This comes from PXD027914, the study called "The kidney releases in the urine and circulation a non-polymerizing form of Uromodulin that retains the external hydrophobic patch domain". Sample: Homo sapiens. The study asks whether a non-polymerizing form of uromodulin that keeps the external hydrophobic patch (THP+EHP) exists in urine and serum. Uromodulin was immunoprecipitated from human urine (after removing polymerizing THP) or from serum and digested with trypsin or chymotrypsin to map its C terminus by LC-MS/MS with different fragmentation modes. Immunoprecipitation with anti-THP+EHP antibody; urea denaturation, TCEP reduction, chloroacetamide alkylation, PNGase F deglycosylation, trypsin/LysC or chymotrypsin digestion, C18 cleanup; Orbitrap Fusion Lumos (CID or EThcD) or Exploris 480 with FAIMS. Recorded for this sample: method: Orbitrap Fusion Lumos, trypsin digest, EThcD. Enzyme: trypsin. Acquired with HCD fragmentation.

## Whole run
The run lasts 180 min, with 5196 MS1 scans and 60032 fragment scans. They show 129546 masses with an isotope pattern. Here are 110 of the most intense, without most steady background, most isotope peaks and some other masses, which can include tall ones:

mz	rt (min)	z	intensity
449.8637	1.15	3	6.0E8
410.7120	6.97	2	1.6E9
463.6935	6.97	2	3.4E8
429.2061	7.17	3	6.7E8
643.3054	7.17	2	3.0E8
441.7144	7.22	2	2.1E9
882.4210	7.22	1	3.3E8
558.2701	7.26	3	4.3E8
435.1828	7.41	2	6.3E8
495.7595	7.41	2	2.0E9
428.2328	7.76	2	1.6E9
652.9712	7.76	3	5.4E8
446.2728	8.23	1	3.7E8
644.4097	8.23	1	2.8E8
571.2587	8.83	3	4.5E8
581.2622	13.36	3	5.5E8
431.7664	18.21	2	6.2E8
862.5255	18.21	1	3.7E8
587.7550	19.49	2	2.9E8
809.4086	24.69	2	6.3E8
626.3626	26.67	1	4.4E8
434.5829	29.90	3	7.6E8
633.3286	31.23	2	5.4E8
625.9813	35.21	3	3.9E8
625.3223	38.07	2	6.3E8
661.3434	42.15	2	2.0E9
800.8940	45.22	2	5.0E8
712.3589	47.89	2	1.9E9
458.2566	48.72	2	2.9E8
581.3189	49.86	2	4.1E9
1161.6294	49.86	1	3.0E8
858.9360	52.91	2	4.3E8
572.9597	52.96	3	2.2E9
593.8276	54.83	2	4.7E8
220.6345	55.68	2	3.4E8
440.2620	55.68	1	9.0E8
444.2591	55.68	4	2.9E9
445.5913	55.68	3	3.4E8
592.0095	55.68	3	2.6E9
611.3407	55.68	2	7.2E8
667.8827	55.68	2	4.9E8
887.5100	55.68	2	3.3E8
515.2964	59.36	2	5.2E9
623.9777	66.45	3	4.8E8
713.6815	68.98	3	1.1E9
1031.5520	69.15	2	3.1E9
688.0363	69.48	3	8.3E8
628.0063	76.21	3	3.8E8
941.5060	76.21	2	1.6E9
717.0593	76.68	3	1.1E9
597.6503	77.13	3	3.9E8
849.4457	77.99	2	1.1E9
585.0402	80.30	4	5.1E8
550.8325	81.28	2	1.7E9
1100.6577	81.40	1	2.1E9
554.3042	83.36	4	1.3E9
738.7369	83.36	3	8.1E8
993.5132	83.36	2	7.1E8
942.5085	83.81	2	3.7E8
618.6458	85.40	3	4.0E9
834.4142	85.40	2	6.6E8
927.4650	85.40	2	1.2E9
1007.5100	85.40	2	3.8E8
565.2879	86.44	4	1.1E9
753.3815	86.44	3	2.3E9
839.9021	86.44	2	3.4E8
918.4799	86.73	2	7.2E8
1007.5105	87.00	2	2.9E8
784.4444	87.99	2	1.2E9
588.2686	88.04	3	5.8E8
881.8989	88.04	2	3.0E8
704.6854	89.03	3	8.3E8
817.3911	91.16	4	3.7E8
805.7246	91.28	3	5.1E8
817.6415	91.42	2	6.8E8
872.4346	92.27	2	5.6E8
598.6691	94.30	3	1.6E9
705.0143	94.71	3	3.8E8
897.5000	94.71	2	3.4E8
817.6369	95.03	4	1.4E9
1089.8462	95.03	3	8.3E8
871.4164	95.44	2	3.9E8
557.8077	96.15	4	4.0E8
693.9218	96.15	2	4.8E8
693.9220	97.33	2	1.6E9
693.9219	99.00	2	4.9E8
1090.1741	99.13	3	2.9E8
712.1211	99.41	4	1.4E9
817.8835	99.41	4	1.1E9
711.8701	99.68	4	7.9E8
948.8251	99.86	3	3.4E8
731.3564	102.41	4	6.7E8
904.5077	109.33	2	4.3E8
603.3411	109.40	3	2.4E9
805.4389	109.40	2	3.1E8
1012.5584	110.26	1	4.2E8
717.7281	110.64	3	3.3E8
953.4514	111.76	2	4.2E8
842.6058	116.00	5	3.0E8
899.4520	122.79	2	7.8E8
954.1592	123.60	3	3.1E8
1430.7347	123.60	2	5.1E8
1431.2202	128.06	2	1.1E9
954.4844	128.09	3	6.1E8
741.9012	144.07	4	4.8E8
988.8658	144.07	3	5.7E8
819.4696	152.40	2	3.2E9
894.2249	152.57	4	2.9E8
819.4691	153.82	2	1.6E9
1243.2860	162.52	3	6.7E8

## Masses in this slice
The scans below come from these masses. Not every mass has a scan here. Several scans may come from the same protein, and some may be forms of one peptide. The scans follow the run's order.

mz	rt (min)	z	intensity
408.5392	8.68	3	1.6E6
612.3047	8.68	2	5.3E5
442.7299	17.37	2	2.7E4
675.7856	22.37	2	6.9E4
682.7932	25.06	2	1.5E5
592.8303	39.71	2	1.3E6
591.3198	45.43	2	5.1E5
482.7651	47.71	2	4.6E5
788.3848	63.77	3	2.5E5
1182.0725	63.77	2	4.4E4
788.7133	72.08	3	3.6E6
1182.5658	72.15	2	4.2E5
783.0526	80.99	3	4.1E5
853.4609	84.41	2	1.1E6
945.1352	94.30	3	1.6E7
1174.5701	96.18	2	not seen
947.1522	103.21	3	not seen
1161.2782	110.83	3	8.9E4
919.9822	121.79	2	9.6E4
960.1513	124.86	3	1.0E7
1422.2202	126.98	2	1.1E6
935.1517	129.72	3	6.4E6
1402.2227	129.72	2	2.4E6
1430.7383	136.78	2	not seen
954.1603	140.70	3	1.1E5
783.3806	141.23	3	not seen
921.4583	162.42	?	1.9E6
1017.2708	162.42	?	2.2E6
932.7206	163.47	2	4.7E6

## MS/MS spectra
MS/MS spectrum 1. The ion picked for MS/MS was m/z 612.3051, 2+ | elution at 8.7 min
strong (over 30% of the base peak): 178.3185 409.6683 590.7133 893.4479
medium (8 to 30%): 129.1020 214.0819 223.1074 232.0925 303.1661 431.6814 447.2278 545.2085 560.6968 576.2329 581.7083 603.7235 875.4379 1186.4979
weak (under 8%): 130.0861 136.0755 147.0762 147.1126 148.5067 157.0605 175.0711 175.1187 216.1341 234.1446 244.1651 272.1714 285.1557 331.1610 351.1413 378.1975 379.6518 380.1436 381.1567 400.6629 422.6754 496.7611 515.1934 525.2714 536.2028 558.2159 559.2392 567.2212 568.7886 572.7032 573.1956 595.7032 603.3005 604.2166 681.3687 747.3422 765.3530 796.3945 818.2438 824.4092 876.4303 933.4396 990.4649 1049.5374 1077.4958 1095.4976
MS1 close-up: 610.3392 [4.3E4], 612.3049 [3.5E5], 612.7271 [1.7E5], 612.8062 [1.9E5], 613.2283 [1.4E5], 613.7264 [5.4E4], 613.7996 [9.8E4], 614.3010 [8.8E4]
Matched peaks: 147.11 y1 +K; 234.14 y2 +S; 378.20 y4 +SG; 525.27 y5 +F; 681.37 y6 +R; 796.39 y7 +D; 933.44 b9; 990.46 b10 +G; 1077.50 b11 +S; 129.10 y1-H2O; 130.09 y1-NH3; 216.13 y2-H2O; 603.30 p-H2O^2
Proposed peptide: PSGVSDRFSGSK [fairly high]
Source protein: Immunoglobulin lambda variable 1-36 (IGLV1-36, A0A0B4J1U3)

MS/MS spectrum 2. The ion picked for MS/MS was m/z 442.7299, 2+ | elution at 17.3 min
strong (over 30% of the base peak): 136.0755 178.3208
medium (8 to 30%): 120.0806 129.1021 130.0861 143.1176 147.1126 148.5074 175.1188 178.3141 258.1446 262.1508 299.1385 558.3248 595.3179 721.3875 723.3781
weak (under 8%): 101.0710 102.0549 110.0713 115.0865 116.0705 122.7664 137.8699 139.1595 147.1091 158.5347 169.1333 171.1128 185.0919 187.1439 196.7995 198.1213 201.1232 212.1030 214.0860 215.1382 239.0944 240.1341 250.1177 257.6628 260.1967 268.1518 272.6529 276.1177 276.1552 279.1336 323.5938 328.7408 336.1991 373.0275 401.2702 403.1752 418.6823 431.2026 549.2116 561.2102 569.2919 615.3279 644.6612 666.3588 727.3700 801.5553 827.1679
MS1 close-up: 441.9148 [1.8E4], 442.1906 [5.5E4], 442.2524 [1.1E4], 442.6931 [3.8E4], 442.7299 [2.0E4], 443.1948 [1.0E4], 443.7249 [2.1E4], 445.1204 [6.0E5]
Matched peaks: none made
Proposed peptide: no peptide assigned

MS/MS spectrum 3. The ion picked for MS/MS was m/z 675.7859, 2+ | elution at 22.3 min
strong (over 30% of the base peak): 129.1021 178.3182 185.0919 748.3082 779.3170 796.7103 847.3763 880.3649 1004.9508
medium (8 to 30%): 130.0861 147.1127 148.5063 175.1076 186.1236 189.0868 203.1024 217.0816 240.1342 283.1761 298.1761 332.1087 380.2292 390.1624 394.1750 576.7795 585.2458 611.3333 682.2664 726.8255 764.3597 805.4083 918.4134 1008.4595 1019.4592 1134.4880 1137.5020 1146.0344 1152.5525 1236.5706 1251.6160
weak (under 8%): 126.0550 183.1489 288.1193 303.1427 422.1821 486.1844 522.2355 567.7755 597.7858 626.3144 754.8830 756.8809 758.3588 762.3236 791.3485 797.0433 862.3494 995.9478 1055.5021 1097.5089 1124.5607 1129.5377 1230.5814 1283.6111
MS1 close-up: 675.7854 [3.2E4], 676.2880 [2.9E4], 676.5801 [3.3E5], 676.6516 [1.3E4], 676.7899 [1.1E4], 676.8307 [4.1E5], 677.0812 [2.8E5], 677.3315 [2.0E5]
Matched peaks: 422.18 y3 +C[+57.0215]SR; 585.25 y4 +Y; 748.31 y5 +Y; 918.41 y7 +GI; 1019.46 y8 +T; 1134.49 y9 +D; 217.08 b2 +SE; 332.11 b3 +D; 189.09 a2
Proposed peptide: SEDTGIYYC[+57.0215]SR [high]

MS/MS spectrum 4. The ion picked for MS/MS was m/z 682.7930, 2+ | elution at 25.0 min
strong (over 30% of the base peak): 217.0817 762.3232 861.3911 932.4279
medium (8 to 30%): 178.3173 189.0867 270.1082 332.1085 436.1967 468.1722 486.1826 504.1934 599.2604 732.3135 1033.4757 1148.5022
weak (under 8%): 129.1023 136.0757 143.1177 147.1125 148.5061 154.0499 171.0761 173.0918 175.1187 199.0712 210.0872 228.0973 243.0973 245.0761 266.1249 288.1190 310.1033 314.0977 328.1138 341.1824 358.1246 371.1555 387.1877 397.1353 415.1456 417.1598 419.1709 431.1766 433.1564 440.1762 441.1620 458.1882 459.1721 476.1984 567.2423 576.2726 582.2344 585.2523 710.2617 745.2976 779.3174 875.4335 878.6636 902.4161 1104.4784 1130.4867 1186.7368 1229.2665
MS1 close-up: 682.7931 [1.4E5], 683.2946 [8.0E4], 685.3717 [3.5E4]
Compared with scan 3, this peptide measures about 14.01 Da heavier. Recurring here: that scan's b2 and b3. Shifted by that mass: that scan's y3 to 436.20, y4 to 599.26, y5 to 762.32, y7 to 932.43, y8 to 1033.48.
Matched peaks: 175.12 y1 +R; 436.20 y3 +C[+71.0371]S; 599.26 y4 +Y; 762.32 y5 +Y; 932.43 y7 +GI; 1033.48 y8 +T; 1148.50 y9 +D; 217.08 b2 +SE; 332.11 b3 +D; 433.16 b4 +T; 419.17 y3-NH3; 582.23 y4-NH3; 745.30 y5-NH3; 1130.49 y9-H2O; 199.07 b2-H2O; 314.10 b3-H2O; 415.15 b4-H2O; 585.25 b6-H2O; 189.09 a2; 245.08 int(ED); 387.19 int(DTGI); 136.08 imm Y
Proposed peptide: SEDTGIYYC[+71.0371]SR [medium]

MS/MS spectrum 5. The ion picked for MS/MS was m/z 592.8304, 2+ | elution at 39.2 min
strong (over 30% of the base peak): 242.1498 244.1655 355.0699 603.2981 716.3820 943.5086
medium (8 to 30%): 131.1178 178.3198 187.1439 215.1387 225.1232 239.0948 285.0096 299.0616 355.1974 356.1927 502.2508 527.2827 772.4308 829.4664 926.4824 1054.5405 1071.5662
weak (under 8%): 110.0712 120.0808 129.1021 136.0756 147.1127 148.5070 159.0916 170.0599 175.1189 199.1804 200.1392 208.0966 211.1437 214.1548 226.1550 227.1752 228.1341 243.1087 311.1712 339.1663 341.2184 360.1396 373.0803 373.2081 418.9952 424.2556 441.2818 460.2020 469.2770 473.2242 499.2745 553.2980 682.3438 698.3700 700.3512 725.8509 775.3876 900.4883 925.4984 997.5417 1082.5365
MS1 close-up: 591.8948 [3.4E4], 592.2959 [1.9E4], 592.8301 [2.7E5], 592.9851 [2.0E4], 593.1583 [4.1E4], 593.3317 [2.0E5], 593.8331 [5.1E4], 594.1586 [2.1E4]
Matched peaks: 147.11 y1 +K; 244.17 y2 +P; 373.21 y3 +E; 502.25 y4 +E; 603.30 y5 +T; 716.38 y6 +L; 829.47 y7 +I; 943.51 y8 +N; 1071.57 y9 +Q; 242.15 b2 +IQ; 356.19 b3 +N; 469.28 b4 +I; 129.10 y1-H2O; 226.16 y2-H2O; 355.20 y3-H2O; 698.37 y6-H2O; 925.50 y8-H2O; 926.48 y8-NH3; 1054.54 y9-NH3; 527.28 y9-H2O^2; 225.12 b2-NH3; 339.17 b3-NH3; 214.15 a2; 441.28 a4; 187.14 int(LT-CO); 199.18 int(IL-CO); 200.14 int(NI-CO); 215.14 int(LT); 227.18 int(IL); 228.13 int(NI); 243.11 int(QN); 341.22 int(NIL); 360.14 int(TEE); 473.22 int(LTEE)
Proposed peptide: IQNILTEEPK [high]
Source protein: Serum paraoxonase/arylesterase 1 (PON1, P27169)

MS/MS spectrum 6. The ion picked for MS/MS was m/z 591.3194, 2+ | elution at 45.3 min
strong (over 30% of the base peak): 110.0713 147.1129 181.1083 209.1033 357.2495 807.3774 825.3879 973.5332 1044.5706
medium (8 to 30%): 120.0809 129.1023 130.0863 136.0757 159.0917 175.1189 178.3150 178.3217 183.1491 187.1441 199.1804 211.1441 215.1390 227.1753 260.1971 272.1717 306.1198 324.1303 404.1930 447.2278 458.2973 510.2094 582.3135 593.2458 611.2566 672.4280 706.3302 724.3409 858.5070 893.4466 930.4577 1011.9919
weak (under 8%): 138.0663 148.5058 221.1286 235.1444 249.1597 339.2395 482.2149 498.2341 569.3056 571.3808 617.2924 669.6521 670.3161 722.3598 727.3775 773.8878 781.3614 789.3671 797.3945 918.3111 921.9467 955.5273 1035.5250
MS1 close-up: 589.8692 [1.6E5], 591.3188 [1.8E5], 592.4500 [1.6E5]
Matched peaks: 147.11 y1 +K; 260.20 y2 +L; 357.25 y3 +P; 458.30 y4 +T; 571.38 y5 +L; 672.43 y6 +T; 858.51 y7 +W; 973.53 y8 +N[+0.9840]; 1044.57 y9 +A; 209.10 b2 +HA; 324.13 b3 +N[+0.9840]; 510.21 b4 +W; 611.26 b5 +T; 724.34 b6 +L; 825.39 b7 +T; 1035.53 b9 +PL; 129.10 y1-H2O; 130.09 y1-NH3; 339.24 y3-H2O; 955.53 y8-H2O; 306.12 b3-H2O; 593.25 b5-H2O; 706.33 b6-H2O; 807.38 b7-H2O; 404.19 b7-H2O^2; 181.11 a2; 482.21 a4; 797.39 a7; 582.31 p-H2O^2; 183.15 int(PL-CO); 187.14 int(TL-CO); 211.14 int(PL); 215.14 int(TL); 110.07 imm H; 159.09 imm W
Proposed peptide: HAN[+0.9840]WTLTPLK [high]
Source protein: Serum paraoxonase/arylesterase 1 (PON1, P27169)

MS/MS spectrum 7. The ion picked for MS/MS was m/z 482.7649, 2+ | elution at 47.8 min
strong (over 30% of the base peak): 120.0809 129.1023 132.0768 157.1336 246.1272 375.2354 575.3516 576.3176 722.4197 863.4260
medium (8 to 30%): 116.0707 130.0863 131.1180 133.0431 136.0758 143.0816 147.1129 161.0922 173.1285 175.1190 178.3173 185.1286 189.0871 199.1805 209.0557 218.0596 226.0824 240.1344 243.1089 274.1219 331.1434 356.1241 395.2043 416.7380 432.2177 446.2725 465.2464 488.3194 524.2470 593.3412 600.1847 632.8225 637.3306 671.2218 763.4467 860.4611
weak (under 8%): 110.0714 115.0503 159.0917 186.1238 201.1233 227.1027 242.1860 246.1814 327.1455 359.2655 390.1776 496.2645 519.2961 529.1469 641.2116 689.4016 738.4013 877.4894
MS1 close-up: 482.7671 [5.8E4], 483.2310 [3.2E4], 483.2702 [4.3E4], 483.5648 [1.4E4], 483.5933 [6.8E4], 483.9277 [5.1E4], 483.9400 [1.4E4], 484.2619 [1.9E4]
Matched peaks: 175.12 y1 +R; 488.32 y4 +SLL; 575.35 y5 +S; 689.40 y6 +N; 390.18 b3 +QFN; 120.08 imm F
Proposed peptide: QFNSSLLR [low]
Source protein: Protocadherin-8 (PCDH8, O95206), if the peptide is right

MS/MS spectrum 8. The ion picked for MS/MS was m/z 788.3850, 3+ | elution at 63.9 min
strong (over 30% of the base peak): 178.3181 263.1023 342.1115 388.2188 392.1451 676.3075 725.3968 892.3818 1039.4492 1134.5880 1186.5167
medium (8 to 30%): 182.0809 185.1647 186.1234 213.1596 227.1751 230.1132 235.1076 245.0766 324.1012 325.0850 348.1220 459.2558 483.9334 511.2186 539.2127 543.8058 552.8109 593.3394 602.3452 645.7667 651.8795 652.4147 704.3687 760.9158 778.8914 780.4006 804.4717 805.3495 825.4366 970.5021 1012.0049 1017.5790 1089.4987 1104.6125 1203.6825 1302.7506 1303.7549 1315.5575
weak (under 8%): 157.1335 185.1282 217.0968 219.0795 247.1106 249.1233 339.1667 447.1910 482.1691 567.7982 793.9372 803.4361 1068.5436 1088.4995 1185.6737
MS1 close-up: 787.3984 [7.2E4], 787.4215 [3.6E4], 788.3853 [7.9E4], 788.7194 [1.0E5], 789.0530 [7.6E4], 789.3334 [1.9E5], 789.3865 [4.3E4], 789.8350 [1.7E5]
Matched peaks: 182.08 y1 +Y; 342.11 y2 +C[+57.0215]; 185.13 b2 +LA; 804.47 b8; 1017.58 b10 +NV; 1104.61 b11 +S; 552.81 b11^2; 1203.68 b12 +V; 602.35 b12^2; 1302.75 b13 +V; 651.88 b13^2; 725.40 b14^2 +M[+15.9949]; 760.92 b15^2 +A; 825.44 b16^2 +E; 324.10 y2-H2O; 482.17 y4-H2O; 543.81 b11-H2O^2; 1185.67 b12-H2O; 593.34 b12-H2O^2; 157.13 a2; 348.12 int(M[+15.9949]AE); 447.19 int(VM[+15.9949]AE); 1303.75 b13 isotope
Proposed peptide: LAGKPTHVNVSVVM[+15.9949]AEVDGTC[+57.0215]Y [high]
Source protein: Isoform 1 of Immunoglobulin heavy constant alpha 1 (IGHA1, P01876-1)

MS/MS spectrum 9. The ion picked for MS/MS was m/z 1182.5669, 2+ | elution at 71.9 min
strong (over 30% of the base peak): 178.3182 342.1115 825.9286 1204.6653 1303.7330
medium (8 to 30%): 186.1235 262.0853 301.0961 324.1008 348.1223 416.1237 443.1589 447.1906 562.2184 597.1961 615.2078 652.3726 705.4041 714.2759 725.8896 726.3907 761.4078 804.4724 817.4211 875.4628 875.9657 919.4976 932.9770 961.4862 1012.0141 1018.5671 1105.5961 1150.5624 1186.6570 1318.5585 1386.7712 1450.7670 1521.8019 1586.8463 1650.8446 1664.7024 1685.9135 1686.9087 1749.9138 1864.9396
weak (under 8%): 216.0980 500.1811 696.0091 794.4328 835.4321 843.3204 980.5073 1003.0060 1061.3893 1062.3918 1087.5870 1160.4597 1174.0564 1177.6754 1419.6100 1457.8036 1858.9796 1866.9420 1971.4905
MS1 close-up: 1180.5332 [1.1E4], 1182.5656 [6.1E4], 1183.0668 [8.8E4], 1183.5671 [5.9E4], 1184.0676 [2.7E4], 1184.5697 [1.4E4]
Relative to scan 8, the neutral mass is about 0.99 Da heavier. The peaks in common include that scan's b8 and y2. Moved by the same mass, divided by the ion's charge: that scan's b10 to 1018.57, b11 to 1105.60, b12 to 1204.67, b13 to 1303.73, b13^2 to 652.37.
Matched peaks: 342.11 y2 +C[+57.0215]Y; 443.16 y3 +T; 500.18 y4 +G; 615.21 y5 +D; 714.28 y6 +V; 843.32 y7 +E; 1061.39 y9 +M[+15.9949]A; 1160.46 y10 +V; 705.40 b7; 804.47 b8 +V; 919.50 b9 +N[+0.9840]; 1018.57 b10 +V; 1105.60 b11 +S; 1204.67 b12 +V; 1303.73 b13 +V; 652.37 b13^2; 1450.77 b14 +M[+15.9949]; 725.89 b14^2; 1521.80 b15 +A; 761.41 b15^2; 1650.84 b16 +E; 825.93 b16^2; 1749.91 b17 +V; 875.46 b17^2; 1864.94 b18 +D; 932.98 b18^2; 961.49 b19^2 +G; 1012.01 b20^2 +T; 324.10 y2-H2O; 597.20 y5-H2O; 1087.59 b11-H2O; 1186.66 b12-H2O; 1386.77 b14-CH4SO; 1457.80 b15-CH4SO; 1586.85 b16-CH4SO; 817.42 b16-NH3^2; 1685.91 b17-CH4SO; 1003.01 b20-H2O^2; 1150.56 p-CH4SO^2; 1174.06 p-NH3^2; 186.12 int(GK); 262.09 int(TC[+57.0215]); 348.12 int(M[+15.9949]AE); 447.19 int(VM[+15.9949]AE); 726.39 b14^2 isotope; 875.97 b17^2 isotope; 1062.39 y9 isotope; 1686.91 b17-CH4SO isotope
Proposed peptide: LAGKPTHVN[+0.9840]VSVVM[+15.9949]AEVDGTC[+57.0215]Y [high]
Source protein: Isoform 1 of Immunoglobulin heavy constant alpha 1 (IGHA1, P01876-1)

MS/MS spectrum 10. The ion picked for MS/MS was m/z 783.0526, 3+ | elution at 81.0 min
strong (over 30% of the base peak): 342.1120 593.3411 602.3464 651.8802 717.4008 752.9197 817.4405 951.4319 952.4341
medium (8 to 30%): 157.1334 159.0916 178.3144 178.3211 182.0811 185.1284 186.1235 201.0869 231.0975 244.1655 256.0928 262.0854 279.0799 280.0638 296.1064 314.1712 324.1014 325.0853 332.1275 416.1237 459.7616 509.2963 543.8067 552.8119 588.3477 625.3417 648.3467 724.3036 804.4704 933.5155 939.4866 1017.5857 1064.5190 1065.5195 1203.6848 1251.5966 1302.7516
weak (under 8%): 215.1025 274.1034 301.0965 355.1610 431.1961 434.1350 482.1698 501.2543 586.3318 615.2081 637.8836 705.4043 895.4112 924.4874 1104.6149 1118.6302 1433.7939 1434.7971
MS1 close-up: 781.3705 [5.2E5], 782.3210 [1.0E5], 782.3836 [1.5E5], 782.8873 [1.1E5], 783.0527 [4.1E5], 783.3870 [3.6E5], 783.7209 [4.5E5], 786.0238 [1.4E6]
Compared with scan 8, this peptide measures about 16.00 Da lighter. Recurring here: scan 8's b11, b11^2, b12, b12^2, b13, b13^2, y1 and y2. Shifted by that mass, divided by the ion's charge: scan 8's b14^2 to 717.40, b15^2 to 752.92, b16^2 to 817.44.
Matched peaks: 182.08 y1 +Y; 342.11 y2 +C[+57.0215]; 615.21 y5 +DGT; 185.13 b2 +LA; 705.40 b7; 804.47 b8 +V; 459.76 b9^2 +N; 1017.59 b10 +V; 509.30 b10^2; 1104.61 b11 +S; 552.81 b11^2; 1203.68 b12 +V; 602.35 b12^2; 1302.75 b13 +V; 651.88 b13^2; 1433.79 b14 +M; 717.40 b14^2; 752.92 b15^2 +A; 817.44 b16^2 +E; 924.49 b18^2 +VD; 324.10 y2-H2O; 482.17 y4-H2O; 543.81 b11-H2O^2; 593.34 b12-H2O^2; 157.13 a2; 186.12 int(GK); 201.09 int(AE); 215.10 int(VD); 256.09 int(DGT-H2O); 262.09 int(TC[+57.0215]); 274.10 int(DGT); 332.13 int(MAE); 431.20 int(VMAE); 434.14 int(DGTC[+57.0215]); 648.35 int(PTHVNV); 1434.80 b14 isotope
Proposed peptide: LAGKPTHVNVSVVMAEVDGTC[+57.0215]Y [high]
Source protein: Isoform 1 of Immunoglobulin heavy constant alpha 1 (IGHA1, P01876-1)

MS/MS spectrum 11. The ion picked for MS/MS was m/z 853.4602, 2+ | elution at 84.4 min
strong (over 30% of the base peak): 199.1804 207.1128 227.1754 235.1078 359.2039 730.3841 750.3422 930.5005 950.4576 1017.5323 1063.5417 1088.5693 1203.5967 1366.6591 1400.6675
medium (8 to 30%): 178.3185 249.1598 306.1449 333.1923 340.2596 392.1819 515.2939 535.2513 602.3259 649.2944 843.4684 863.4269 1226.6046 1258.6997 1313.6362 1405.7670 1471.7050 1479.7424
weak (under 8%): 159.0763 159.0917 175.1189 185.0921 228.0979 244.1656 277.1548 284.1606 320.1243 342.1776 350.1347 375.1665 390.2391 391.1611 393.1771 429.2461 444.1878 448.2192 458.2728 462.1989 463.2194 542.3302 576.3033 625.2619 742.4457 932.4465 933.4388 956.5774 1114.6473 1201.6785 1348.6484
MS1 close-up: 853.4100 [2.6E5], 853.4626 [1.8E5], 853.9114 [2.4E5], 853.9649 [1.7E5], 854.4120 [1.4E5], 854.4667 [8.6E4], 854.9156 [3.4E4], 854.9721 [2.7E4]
Matched peaks: 175.12 y1 +R; 359.20 y3 +PS; 458.27 y4 +V; 515.29 y5 +G; 602.33 y6 +S; 730.38 y7 +Q; 843.47 y8 +L; 1203.60 y12; 1366.66 y13 +Y; 1479.74 y14 +I; 227.18 b2 +LL; 340.26 b3 +I; 342.18 y3-NH3; 1348.65 y13-H2O; 199.18 a2; 159.08 int(SA); 185.09 int(PS); 249.16 int(IY-CO); 277.15 int(IY); 284.16 int(VPS); 390.24 int(LIY)
Proposed peptide: LLIYSASN[+0.9840]LQSGVPSR [fairly high]
Source protein: Probable non-functional immunoglobulinn kappa variable 1-37 (IGKV1-37, A0A075B6S9)

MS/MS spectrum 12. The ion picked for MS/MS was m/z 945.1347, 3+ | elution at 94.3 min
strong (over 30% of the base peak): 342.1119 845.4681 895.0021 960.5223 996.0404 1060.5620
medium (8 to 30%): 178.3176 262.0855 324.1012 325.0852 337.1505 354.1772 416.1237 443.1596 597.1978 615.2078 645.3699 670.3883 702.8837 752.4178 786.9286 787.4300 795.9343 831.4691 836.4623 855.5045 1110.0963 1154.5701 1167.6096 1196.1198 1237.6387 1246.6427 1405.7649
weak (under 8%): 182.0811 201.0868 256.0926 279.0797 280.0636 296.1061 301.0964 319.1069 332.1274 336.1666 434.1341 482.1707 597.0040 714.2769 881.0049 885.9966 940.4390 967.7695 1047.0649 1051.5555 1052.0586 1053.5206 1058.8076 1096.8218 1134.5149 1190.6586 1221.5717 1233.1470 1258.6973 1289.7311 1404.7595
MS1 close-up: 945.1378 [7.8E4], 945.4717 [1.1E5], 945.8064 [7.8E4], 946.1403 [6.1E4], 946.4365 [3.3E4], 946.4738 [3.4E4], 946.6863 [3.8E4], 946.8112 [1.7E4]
Against scan 9, this peptide measures about 469.26 Da heavier. Shared peaks include scan 9's y2, y3, y5 and y6. Moved by the same mass, divided by the ion's charge: that scan's b14^2 to 960.52 (b18^2 here), b15^2 to 996.04 (b19^2 here), b16^2 to 1060.56 (b20^2 here), b17^2 to 1110.10 (b21^2 here), b18^2 to 1167.61 (b22^2 here).
Matched peaks: 182.08 y1 +Y; 342.11 y2 +C[+57.0215]; 443.16 y3 +T; 615.21 y5 +DG; 714.28 y6 +V; 670.39 b6; 855.50 b8 +GK; 1190.66 b11 +PTH; 1289.73 b12 +V; 645.37 b12^2; 1404.76 b13 +N[+0.9840]; 702.88 b13^2; 752.42 b14^2 +V; 795.93 b15^2 +S; 845.47 b16^2 +V; 895.00 b17^2 +V; 960.52 b18^2 +M; 996.04 b19^2 +A; 1060.56 b20^2 +E; 1110.10 b21^2 +V; 1167.61 b22^2 +D; 1196.12 b23^2 +G; 1246.64 b24^2 +T; 324.10 y2-H2O; 482.17 y4-H2O; 597.20 y5-H2O; 786.93 b15-H2O^2; 836.46 b16-H2O^2; 886.00 b17-H2O^2; 1051.56 b20-H2O^2; 1052.06 b20-NH3^2; 1237.64 b24-H2O^2; 201.09 int(AE); 262.09 int(TC[+57.0215]); 301.10 int(GTC[+57.0215]-H2O); 319.11 int(GTC[+57.0215]); 332.13 int(MAE); 336.17 int(PTH); 434.13 int(DGTC[+57.0215]); 787.43 b15-H2O^2 isotope; 1405.76 b13 isotope
Proposed peptide: TIDRLAGKPTHVN[+0.9840]VSVVMAEVDGTC[+57.0215]Y [high]
Source protein: Isoform 1 of Immunoglobulin heavy constant alpha 1 (IGHA1, P01876-1)

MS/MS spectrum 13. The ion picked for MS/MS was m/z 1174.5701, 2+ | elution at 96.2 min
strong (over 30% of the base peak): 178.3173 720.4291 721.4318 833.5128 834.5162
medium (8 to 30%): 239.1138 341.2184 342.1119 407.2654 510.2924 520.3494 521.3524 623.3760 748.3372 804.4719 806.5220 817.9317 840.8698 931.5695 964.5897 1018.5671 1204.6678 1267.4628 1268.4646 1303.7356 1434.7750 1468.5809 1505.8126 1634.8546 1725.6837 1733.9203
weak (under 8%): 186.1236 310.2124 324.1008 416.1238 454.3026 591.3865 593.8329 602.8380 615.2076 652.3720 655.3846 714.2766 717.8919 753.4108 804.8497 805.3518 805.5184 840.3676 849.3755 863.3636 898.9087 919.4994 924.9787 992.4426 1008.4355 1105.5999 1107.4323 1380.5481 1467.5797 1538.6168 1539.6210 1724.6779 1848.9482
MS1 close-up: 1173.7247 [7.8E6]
Against scan 10, this peptide measures about 0.99 Da heavier. Recurring here: that scan's b8, y2 and y5. Moved by the same mass, divided by the ion's charge: that scan's b10 to 1018.57, b11 to 1105.60, b12 to 1204.67, b12^2 to 602.84, b13 to 1303.74.
Matched peaks: 342.11 y2 +C[+57.0215]Y; 615.21 y5 +DGT; 714.28 y6 +V; 804.47 b8; 919.50 b9 +N[+0.9840]; 1018.57 b10 +V; 1105.60 b11 +S; 1204.67 b12 +V; 602.84 b12^2; 1303.74 b13 +V; 652.37 b13^2; 1434.78 b14 +M; 717.89 b14^2; 1505.81 b15 +A; 753.41 b15^2; 1634.85 b16 +E; 817.93 b16^2; 1733.92 b17 +V; 1848.95 b18 +D; 924.98 b18^2; 324.10 y2-H2O; 593.83 b12-H2O^2
Proposed peptide: LAGKPTHVN[+0.9840]VSVVMAEVDGTC[+57.0215]Y [high]
Source protein: Isoform 1 of Immunoglobulin heavy constant alpha 1 (IGHA1, P01876-1)

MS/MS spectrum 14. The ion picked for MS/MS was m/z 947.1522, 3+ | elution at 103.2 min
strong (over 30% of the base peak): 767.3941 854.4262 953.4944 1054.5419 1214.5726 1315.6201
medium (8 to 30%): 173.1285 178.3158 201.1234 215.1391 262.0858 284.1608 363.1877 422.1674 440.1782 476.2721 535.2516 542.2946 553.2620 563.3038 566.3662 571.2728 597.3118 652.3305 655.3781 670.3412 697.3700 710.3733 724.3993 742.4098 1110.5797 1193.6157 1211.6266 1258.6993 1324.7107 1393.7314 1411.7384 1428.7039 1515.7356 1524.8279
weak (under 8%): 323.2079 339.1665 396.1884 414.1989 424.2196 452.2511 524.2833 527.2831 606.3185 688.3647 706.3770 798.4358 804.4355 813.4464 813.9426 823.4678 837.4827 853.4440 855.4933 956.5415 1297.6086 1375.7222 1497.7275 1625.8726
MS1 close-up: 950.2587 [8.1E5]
Matched peaks: none made
Proposed peptide: unknown

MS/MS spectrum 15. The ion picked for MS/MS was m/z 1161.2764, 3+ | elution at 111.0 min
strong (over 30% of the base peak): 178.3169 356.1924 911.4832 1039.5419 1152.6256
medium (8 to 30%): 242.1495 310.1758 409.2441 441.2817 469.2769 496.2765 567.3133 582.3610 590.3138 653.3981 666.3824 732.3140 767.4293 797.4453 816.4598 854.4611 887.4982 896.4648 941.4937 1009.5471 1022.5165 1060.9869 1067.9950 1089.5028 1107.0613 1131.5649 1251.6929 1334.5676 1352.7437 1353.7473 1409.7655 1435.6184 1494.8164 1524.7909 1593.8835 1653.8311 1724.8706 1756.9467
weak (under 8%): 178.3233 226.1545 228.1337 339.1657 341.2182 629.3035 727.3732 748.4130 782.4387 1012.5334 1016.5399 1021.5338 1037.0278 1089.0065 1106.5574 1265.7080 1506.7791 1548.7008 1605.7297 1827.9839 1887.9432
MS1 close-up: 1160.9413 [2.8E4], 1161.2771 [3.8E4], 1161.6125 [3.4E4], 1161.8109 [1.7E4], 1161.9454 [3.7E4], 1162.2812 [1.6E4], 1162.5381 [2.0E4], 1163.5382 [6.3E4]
Matched peaks: 310.18 y2 +YK; 409.24 y3 +V; 496.28 y4 +S; 567.31 y5 +A; 666.38 y6 +V; 767.43 y7 +T; 854.46 y8 +S; 911.48 y9 +G; 1039.54 y10 +Q; 1152.63 y11 +L; 1251.69 y12 +V; 1352.74 y13 +T; 1409.77 y14 +G; 1524.79 y15 +N[+0.9840]; 1653.83 y16 +E; 1724.87 y17 +A; 1887.94 y18 +Y; 1506.78 y28^2; 242.15 b2 +IQ; 356.19 b3 +N; 469.28 b4 +I; 582.36 b5 +L; 941.49 b8 +TEE; 1265.71 b11 +PKV; 1494.82 b13 +TQ; 1593.88 b14 +V; 797.45 b14^2; 1756.95 b15 +Y; 1827.98 b16 +A; 1022.52 y10-NH3; 339.17 b3-NH3; 1106.56 b20-H2O^2; 1107.06 b20-NH3^2; 441.28 a4; 226.15 int(PK); 228.13 int(NI); 341.22 int(NIL); 653.40 int(PKVTQV); 1353.75 y13 isotope
Proposed peptide: IQNILTEEPKVTQVYAEN[+0.9840]GTVLQGSTVASVYK picked at isotope +1 [fairly high]
Source protein: Serum paraoxonase/arylesterase 1 (PON1, P27169)

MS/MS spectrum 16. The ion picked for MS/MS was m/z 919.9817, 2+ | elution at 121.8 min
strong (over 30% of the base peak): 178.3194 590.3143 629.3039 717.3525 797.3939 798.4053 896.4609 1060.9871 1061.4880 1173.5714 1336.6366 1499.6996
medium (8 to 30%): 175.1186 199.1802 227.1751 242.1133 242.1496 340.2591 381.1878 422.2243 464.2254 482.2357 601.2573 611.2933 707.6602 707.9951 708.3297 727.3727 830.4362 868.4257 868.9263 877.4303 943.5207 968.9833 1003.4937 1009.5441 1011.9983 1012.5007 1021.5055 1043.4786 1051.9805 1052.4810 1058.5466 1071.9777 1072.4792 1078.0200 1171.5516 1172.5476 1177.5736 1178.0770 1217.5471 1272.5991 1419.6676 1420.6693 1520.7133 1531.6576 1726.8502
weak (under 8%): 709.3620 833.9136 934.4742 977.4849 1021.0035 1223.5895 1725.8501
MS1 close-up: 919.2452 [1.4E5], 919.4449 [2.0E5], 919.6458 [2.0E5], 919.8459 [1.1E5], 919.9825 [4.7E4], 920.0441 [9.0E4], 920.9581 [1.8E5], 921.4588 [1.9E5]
Matched peaks: 175.12 y1 +R; 717.35 y7; 830.44 y8 +L; 943.52 y9 +L; 1058.55 y10 +D; 1173.57 y11 +D; 1336.64 y12 +Y; 1499.70 y13 +Y; 227.18 b2 +LL; 340.26 b3 +I; 199.18 a2; 242.11 int(PSG)
Proposed peptide: LLIYYDDLLPSGVSDR [high]
Source protein: Immunoglobulin lambda variable 1-36 (IGLV1-36, A0A0B4J1U3)

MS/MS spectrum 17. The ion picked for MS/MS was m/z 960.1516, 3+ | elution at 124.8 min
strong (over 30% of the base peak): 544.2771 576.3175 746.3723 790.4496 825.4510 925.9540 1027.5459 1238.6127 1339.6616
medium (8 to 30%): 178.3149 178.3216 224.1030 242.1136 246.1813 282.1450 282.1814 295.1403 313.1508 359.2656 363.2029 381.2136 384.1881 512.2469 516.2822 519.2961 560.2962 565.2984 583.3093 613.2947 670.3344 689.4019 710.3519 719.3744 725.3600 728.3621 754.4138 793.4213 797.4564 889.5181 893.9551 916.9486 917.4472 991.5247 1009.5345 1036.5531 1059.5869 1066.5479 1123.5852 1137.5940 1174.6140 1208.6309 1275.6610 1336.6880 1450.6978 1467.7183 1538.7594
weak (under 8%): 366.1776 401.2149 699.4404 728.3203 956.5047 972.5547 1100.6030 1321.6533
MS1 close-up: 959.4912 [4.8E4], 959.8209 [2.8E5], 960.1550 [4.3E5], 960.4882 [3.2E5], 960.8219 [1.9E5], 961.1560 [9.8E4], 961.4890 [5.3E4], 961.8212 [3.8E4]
Matched peaks: 246.18 y2 +VK; 359.27 y3 +L; 519.30 y4 +C[+57.0215]; 576.32 y5 +G; 689.40 y6 +L; 790.45 y7 +T; 889.52 y8 +V; 1036.55 y9 +M[+15.9949]; 1123.59 y10 +S; 1238.61 y11 +N[+0.9840]; 1339.66 y12 +T; 670.33 y12^2; 1467.72 y13 +Q; 925.95 y18^2; 1066.55 y21^2 +PLA; 583.31 b6; 746.37 b7 +Y; 956.50 b9 +PL; 1027.55 b10 +A; 972.55 y9-CH4SO; 1059.59 y10-CH4SO; 1174.61 y11-CH4SO; 1275.66 y12-CH4SO; 1450.70 y13-NH3; 725.36 y13-H2O^2; 893.96 y18-CH4SO^2; 916.95 y18-H2O^2; 917.45 y18-NH3^2; 282.15 b3-H2O; 565.30 b6-H2O; 728.36 b7-H2O; 1009.53 b10-H2O; 224.10 int(PGS-H2O); 242.11 int(PGS); 282.18 int(PLA); 313.15 int(APGS); 381.21 int(PPSV); 384.19 int(PGSAA); 512.25 int(PGSAAQ); 544.28 int(PPSVY)
Proposed peptide: TTPPSVYPLAPGSAAQTN[+0.9840]SM[+15.9949]VTLGC[+57.0215]LVK picked at isotope +1 [fairly high]

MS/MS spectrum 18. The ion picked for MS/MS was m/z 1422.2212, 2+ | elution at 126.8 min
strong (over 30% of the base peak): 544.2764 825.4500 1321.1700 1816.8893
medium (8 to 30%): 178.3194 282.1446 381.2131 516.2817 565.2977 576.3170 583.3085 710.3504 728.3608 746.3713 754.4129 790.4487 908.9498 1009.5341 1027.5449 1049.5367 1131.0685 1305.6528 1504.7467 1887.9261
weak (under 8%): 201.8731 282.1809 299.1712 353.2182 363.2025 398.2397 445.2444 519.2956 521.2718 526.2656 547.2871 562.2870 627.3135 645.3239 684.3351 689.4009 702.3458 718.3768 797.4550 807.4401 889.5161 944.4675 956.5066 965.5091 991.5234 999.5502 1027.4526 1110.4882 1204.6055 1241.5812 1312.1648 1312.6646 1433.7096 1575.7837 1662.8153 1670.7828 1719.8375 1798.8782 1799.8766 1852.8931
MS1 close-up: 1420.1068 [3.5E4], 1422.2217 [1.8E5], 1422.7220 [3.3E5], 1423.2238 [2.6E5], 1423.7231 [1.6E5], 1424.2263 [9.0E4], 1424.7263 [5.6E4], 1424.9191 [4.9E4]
Matched peaks: 519.30 y4; 576.32 y5 +G; 689.40 y6 +L; 790.45 y7 +T; 889.52 y8 +V; 1204.61 y11 +N[-17.0265]SM; 1305.65 y12 +T; 1433.71 y13 +Q; 1504.75 y14 +A; 1575.78 y15 +A; 1662.82 y16 +S; 1719.84 y17 +G; 1816.89 y18 +P; 908.95 y18^2; 1887.93 y19 +A; 944.47 y19^2; 1049.54 y21^2 +PL; 1131.07 y22^2 +Y; 1321.17 y26^2; 583.31 b6; 746.37 b7 +Y; 956.51 b9 +PL; 1027.54 b10 +A; 1798.88 y18-H2O; 1799.88 y18-NH3; 1312.16 y26-H2O^2; 1312.66 y26-NH3^2; 282.14 b3-H2O; 565.30 b6-H2O; 728.36 b7-H2O; 1009.53 b10-H2O; 718.38 a7; 999.55 a10; 282.18 int(PLA); 381.21 int(PPSV); 445.24 int(YPLA); 544.28 int(PPSVY)
Proposed peptide: TTPPSVYPLAPGSAAQTN[-17.0265]SMVTLGC[+57.0215]LVK [medium]

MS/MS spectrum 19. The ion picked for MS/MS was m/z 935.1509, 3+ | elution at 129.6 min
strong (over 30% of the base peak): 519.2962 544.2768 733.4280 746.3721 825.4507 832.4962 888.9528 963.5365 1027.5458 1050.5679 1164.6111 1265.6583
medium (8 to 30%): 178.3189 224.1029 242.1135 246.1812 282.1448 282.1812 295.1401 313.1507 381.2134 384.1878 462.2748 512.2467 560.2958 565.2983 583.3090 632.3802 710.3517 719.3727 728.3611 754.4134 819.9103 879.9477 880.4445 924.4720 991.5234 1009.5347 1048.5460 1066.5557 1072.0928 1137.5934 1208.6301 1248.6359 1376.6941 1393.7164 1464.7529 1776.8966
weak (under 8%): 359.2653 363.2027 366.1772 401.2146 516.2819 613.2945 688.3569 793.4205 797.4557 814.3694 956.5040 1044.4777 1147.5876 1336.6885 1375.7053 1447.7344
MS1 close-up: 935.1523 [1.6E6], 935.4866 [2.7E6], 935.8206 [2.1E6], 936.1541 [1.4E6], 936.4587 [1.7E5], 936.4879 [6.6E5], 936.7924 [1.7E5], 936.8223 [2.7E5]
Matched peaks: 246.18 y2 +VK; 359.27 y3 +L; 462.27 y4 +C; 519.30 y5 +G; 632.38 y6 +L; 733.43 y7 +T; 832.50 y8 +V; 963.54 y9 +M; 1050.57 y10 +S; 1164.61 y11 +N; 1265.66 y12 +T; 1393.72 y13 +Q; 1464.75 y14 +A; 1776.90 y18; 888.95 y18^2; 924.47 y19^2 +A; 583.31 b6; 746.37 b7 +Y; 956.50 b9 +PL; 1027.55 b10 +A; 1147.59 y11-NH3; 1248.64 y12-NH3; 1375.71 y13-H2O; 1376.69 y13-NH3; 688.36 y13-H2O^2; 1447.73 y14-NH3; 879.95 y18-H2O^2; 880.44 y18-NH3^2; 282.14 b3-H2O; 565.30 b6-H2O; 728.36 b7-H2O; 1009.53 b10-H2O; 224.10 int(PGS-H2O); 242.11 int(PGS); 282.18 int(PLA); 313.15 int(APGS); 381.21 int(PPSV); 384.19 int(PGSAA); 512.25 int(PGSAAQ); 544.28 int(PPSVY)
Proposed peptide: TTPPSVYPLAPGSAAQTNSMVTLGCLVK [high]

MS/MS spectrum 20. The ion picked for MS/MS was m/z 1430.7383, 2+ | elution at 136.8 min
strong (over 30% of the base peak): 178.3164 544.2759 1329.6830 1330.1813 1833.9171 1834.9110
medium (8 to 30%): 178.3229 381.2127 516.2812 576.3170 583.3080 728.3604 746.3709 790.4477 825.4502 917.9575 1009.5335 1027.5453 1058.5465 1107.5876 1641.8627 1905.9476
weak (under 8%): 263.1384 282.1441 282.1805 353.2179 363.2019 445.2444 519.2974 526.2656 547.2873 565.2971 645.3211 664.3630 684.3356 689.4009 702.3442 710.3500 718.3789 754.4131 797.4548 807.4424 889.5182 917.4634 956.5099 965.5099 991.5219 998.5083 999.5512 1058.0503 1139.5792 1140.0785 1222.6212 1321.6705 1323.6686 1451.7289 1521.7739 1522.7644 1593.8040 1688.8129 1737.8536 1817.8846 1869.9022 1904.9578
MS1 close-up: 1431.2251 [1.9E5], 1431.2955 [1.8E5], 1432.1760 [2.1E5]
Compared with scan 19, this peptide measures about 57.03 Da heavier. Shared peaks include that scan's b6, b7, b9 and b10. Shifted by that mass: that scan's y4 to 519.30, y5 to 576.32, y6 to 689.40, y7 to 790.45, y8 to 889.52.
Matched peaks: 519.30 y4; 576.32 y5 +G; 689.40 y6 +L; 790.45 y7 +T; 889.52 y8 +V; 1107.59 y10 +SM; 1521.77 y14; 1833.92 y18; 917.46 y18^2; 1904.96 y19 +A; 1058.05 y21^2 +PL; 1139.58 y22^2 +Y; 1329.68 y26^2; 583.31 b6; 746.37 b7 +Y; 956.51 b9 +PL; 1027.55 b10 +A; 282.14 b3-H2O; 565.30 b6-H2O; 728.36 b7-H2O; 1321.67 b14-H2O; 718.38 a7; 999.55 a10; 282.18 int(PLA); 381.21 int(PPSV); 445.24 int(YPLA); 544.28 int(PPSVY); 917.96 y18^2 isotope; 1058.55 y21^2 isotope; 1140.08 y22^2 isotope; 1330.18 y26^2 isotope; 1522.76 y14 isotope; 1834.91 y18 isotope
Proposed peptide: TTPPSVYPLAPGSAAQTNSMVTLGC[+57.0215]LVK [fairly high]

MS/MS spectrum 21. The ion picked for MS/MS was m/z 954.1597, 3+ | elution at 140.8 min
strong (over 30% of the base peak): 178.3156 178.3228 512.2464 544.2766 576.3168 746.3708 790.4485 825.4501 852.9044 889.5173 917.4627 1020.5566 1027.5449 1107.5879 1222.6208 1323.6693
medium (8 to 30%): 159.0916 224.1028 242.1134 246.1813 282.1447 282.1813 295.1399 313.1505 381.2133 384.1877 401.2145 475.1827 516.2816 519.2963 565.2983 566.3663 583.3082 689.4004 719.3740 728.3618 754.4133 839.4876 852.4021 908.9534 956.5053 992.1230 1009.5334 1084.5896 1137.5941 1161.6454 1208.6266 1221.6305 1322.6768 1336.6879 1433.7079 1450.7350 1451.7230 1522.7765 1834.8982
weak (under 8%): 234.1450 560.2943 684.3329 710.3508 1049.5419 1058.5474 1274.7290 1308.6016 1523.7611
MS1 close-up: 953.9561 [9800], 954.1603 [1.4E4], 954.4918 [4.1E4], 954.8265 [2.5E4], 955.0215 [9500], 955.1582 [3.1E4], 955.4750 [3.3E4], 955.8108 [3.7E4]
The same neutral mass as scan 20, in a different charge state, but 4 min later. Recurring here: scan 20's b10, y4, y5, y6, y7, y8, y10 and y18^2.
Matched peaks: 246.18 y2 +VK; 519.30 y4 +C[+57.0215]L; 576.32 y5 +G; 689.40 y6 +L; 790.45 y7 +T; 889.52 y8 +V; 1020.56 y9 +M; 1107.59 y10 +S; 1221.63 y11 +N; 1322.68 y12 +T; 1450.74 y13 +Q; 917.46 y18^2; 583.31 b6; 746.37 b7 +Y; 956.51 b9 +PL; 1027.54 b10 +A; 1433.71 y13-NH3; 908.95 y18-NH3^2; 1049.54 y21-NH3^2; 282.14 b3-H2O; 565.30 b6-H2O; 728.36 b7-H2O; 224.10 int(PGS-H2O); 242.11 int(PGS); 282.18 int(PLA); 313.15 int(APGS); 381.21 int(PPSV); 384.19 int(PGSAA); 512.25 int(PGSAAQ); 544.28 int(PPSVY); 1323.67 y12 isotope
Proposed peptide: TTPPSVYPLAPGSAAQTNSMVTLGC[+57.0215]LVK [high]

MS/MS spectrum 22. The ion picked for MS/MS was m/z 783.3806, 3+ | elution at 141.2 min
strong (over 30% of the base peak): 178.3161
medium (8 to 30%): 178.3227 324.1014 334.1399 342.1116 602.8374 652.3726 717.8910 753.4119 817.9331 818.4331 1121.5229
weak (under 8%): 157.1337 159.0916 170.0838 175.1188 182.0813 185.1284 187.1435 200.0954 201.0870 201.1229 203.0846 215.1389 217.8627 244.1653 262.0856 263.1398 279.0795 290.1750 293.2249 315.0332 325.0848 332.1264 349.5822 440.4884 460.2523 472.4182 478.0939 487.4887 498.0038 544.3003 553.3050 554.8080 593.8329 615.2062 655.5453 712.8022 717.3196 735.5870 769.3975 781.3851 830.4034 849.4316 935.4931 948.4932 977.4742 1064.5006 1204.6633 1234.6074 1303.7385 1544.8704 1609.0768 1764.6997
Same neutral mass as scan 13, at another charge, but 45 min later. Recurring here: that scan's b12^2, b13, b13^2, b14^2, b15^2, b16^2, y2 and y5.
Matched peaks: 182.08 y1 +Y; 342.11 y2 +C[+57.0215]; 615.21 y5 +DGT; 185.13 b2 +LA; 460.25 b9^2; 553.31 b11^2 +VS; 1204.66 b12 +V; 602.84 b12^2; 1303.74 b13 +V; 652.37 b13^2; 717.89 b14^2 +M; 753.41 b15^2 +A; 817.93 b16^2 +E; 324.10 y2-H2O; 544.30 b11-H2O^2; 593.83 b12-H2O^2; 157.13 a2; 332.13 int(MAE); 818.43 b16^2 isotope
Proposed peptide: LAGKPTHVN[+0.9840]VSVVMAEVDGTC[+57.0215]Y [fairly high]
Source protein: Isoform 1 of Immunoglobulin heavy constant alpha 1 (IGHA1, P01876-1)

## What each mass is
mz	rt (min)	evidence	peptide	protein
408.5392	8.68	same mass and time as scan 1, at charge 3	PSGVSDRFSGSK	IGLV1-36
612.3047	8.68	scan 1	PSGVSDRFSGSK	IGLV1-36
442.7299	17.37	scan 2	unassigned	-
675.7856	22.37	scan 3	SEDTGIYYC[+57.0215]SR	-
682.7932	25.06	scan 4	SEDTGIYYC[+71.0371]SR (uncertain)	-
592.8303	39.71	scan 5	IQNILTEEPK	PON1
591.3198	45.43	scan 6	HAN[+0.9840]WTLTPLK	PON1
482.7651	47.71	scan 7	QFNSSLLR (uncertain)	PCDH8, if the peptide is right
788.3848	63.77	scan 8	LAGKPTHVNVSVVM[+15.9949]AEVDGTC[+57.0215]Y	IGHA1
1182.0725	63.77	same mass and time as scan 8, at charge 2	LAGKPTHVNVSVVM[+15.9949]AEVDGTC[+57.0215]Y	IGHA1
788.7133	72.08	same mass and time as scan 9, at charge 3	LAGKPTHVN[+0.9840]VSVVM[+15.9949]AEVDGTC[+57.0215]Y	IGHA1
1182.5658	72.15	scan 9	LAGKPTHVN[+0.9840]VSVVM[+15.9949]AEVDGTC[+57.0215]Y	IGHA1
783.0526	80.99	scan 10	LAGKPTHVNVSVVMAEVDGTC[+57.0215]Y	IGHA1
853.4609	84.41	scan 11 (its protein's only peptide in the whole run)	LLIYSASN[+0.9840]LQSGVPSR	IGKV1-37 (rests on one peptide)
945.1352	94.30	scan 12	TIDRLAGKPTHVN[+0.9840]VSVVMAEVDGTC[+57.0215]Y	IGHA1
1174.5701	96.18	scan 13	LAGKPTHVN[+0.9840]VSVVMAEVDGTC[+57.0215]Y	IGHA1
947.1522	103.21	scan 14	unassigned	-
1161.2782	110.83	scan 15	IQNILTEEPKVTQVYAEN[+0.9840]GTVLQGSTVASVYK picked at isotope +1	PON1
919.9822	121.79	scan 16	LLIYYDDLLPSGVSDR	IGLV1-36
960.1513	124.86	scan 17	TTPPSVYPLAPGSAAQTN[+0.9840]SM[+15.9949]VTLGC[+57.0215]LVK picked at isotope +1	-
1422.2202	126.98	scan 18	TTPPSVYPLAPGSAAQTN[-17.0265]SMVTLGC[+57.0215]LVK (uncertain)	-
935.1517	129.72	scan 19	TTPPSVYPLAPGSAAQTNSMVTLGCLVK	-
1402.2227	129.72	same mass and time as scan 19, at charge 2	TTPPSVYPLAPGSAAQTNSMVTLGCLVK	-
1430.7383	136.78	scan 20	TTPPSVYPLAPGSAAQTNSMVTLGC[+57.0215]LVK	-
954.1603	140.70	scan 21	TTPPSVYPLAPGSAAQTNSMVTLGC[+57.0215]LVK	-
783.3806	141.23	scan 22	LAGKPTHVN[+0.9840]VSVVMAEVDGTC[+57.0215]Y	IGHA1
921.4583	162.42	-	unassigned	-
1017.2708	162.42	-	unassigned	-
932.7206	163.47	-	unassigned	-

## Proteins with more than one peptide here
- Scans 1 and 16: 2 peptides of Immunoglobulin lambda variable 1-36 (IGLV1-36, A0A0B4J1U3). These scans cover residues 66-86 of its 117 residues.
- Scans 5, 6 and 15: 3 peptides of Serum paraoxonase/arylesterase 1 (PON1, P27169). These scans cover residues 251-260 and 307-338 of its 355 residues.
- Scans 8, 9, 10, 12, 13 and 22: 2 peptides of Isoform 1 of Immunoglobulin heavy constant alpha 1 (IGHA1, P01876-1). These scans cover residues 328-353 of its 353 residues.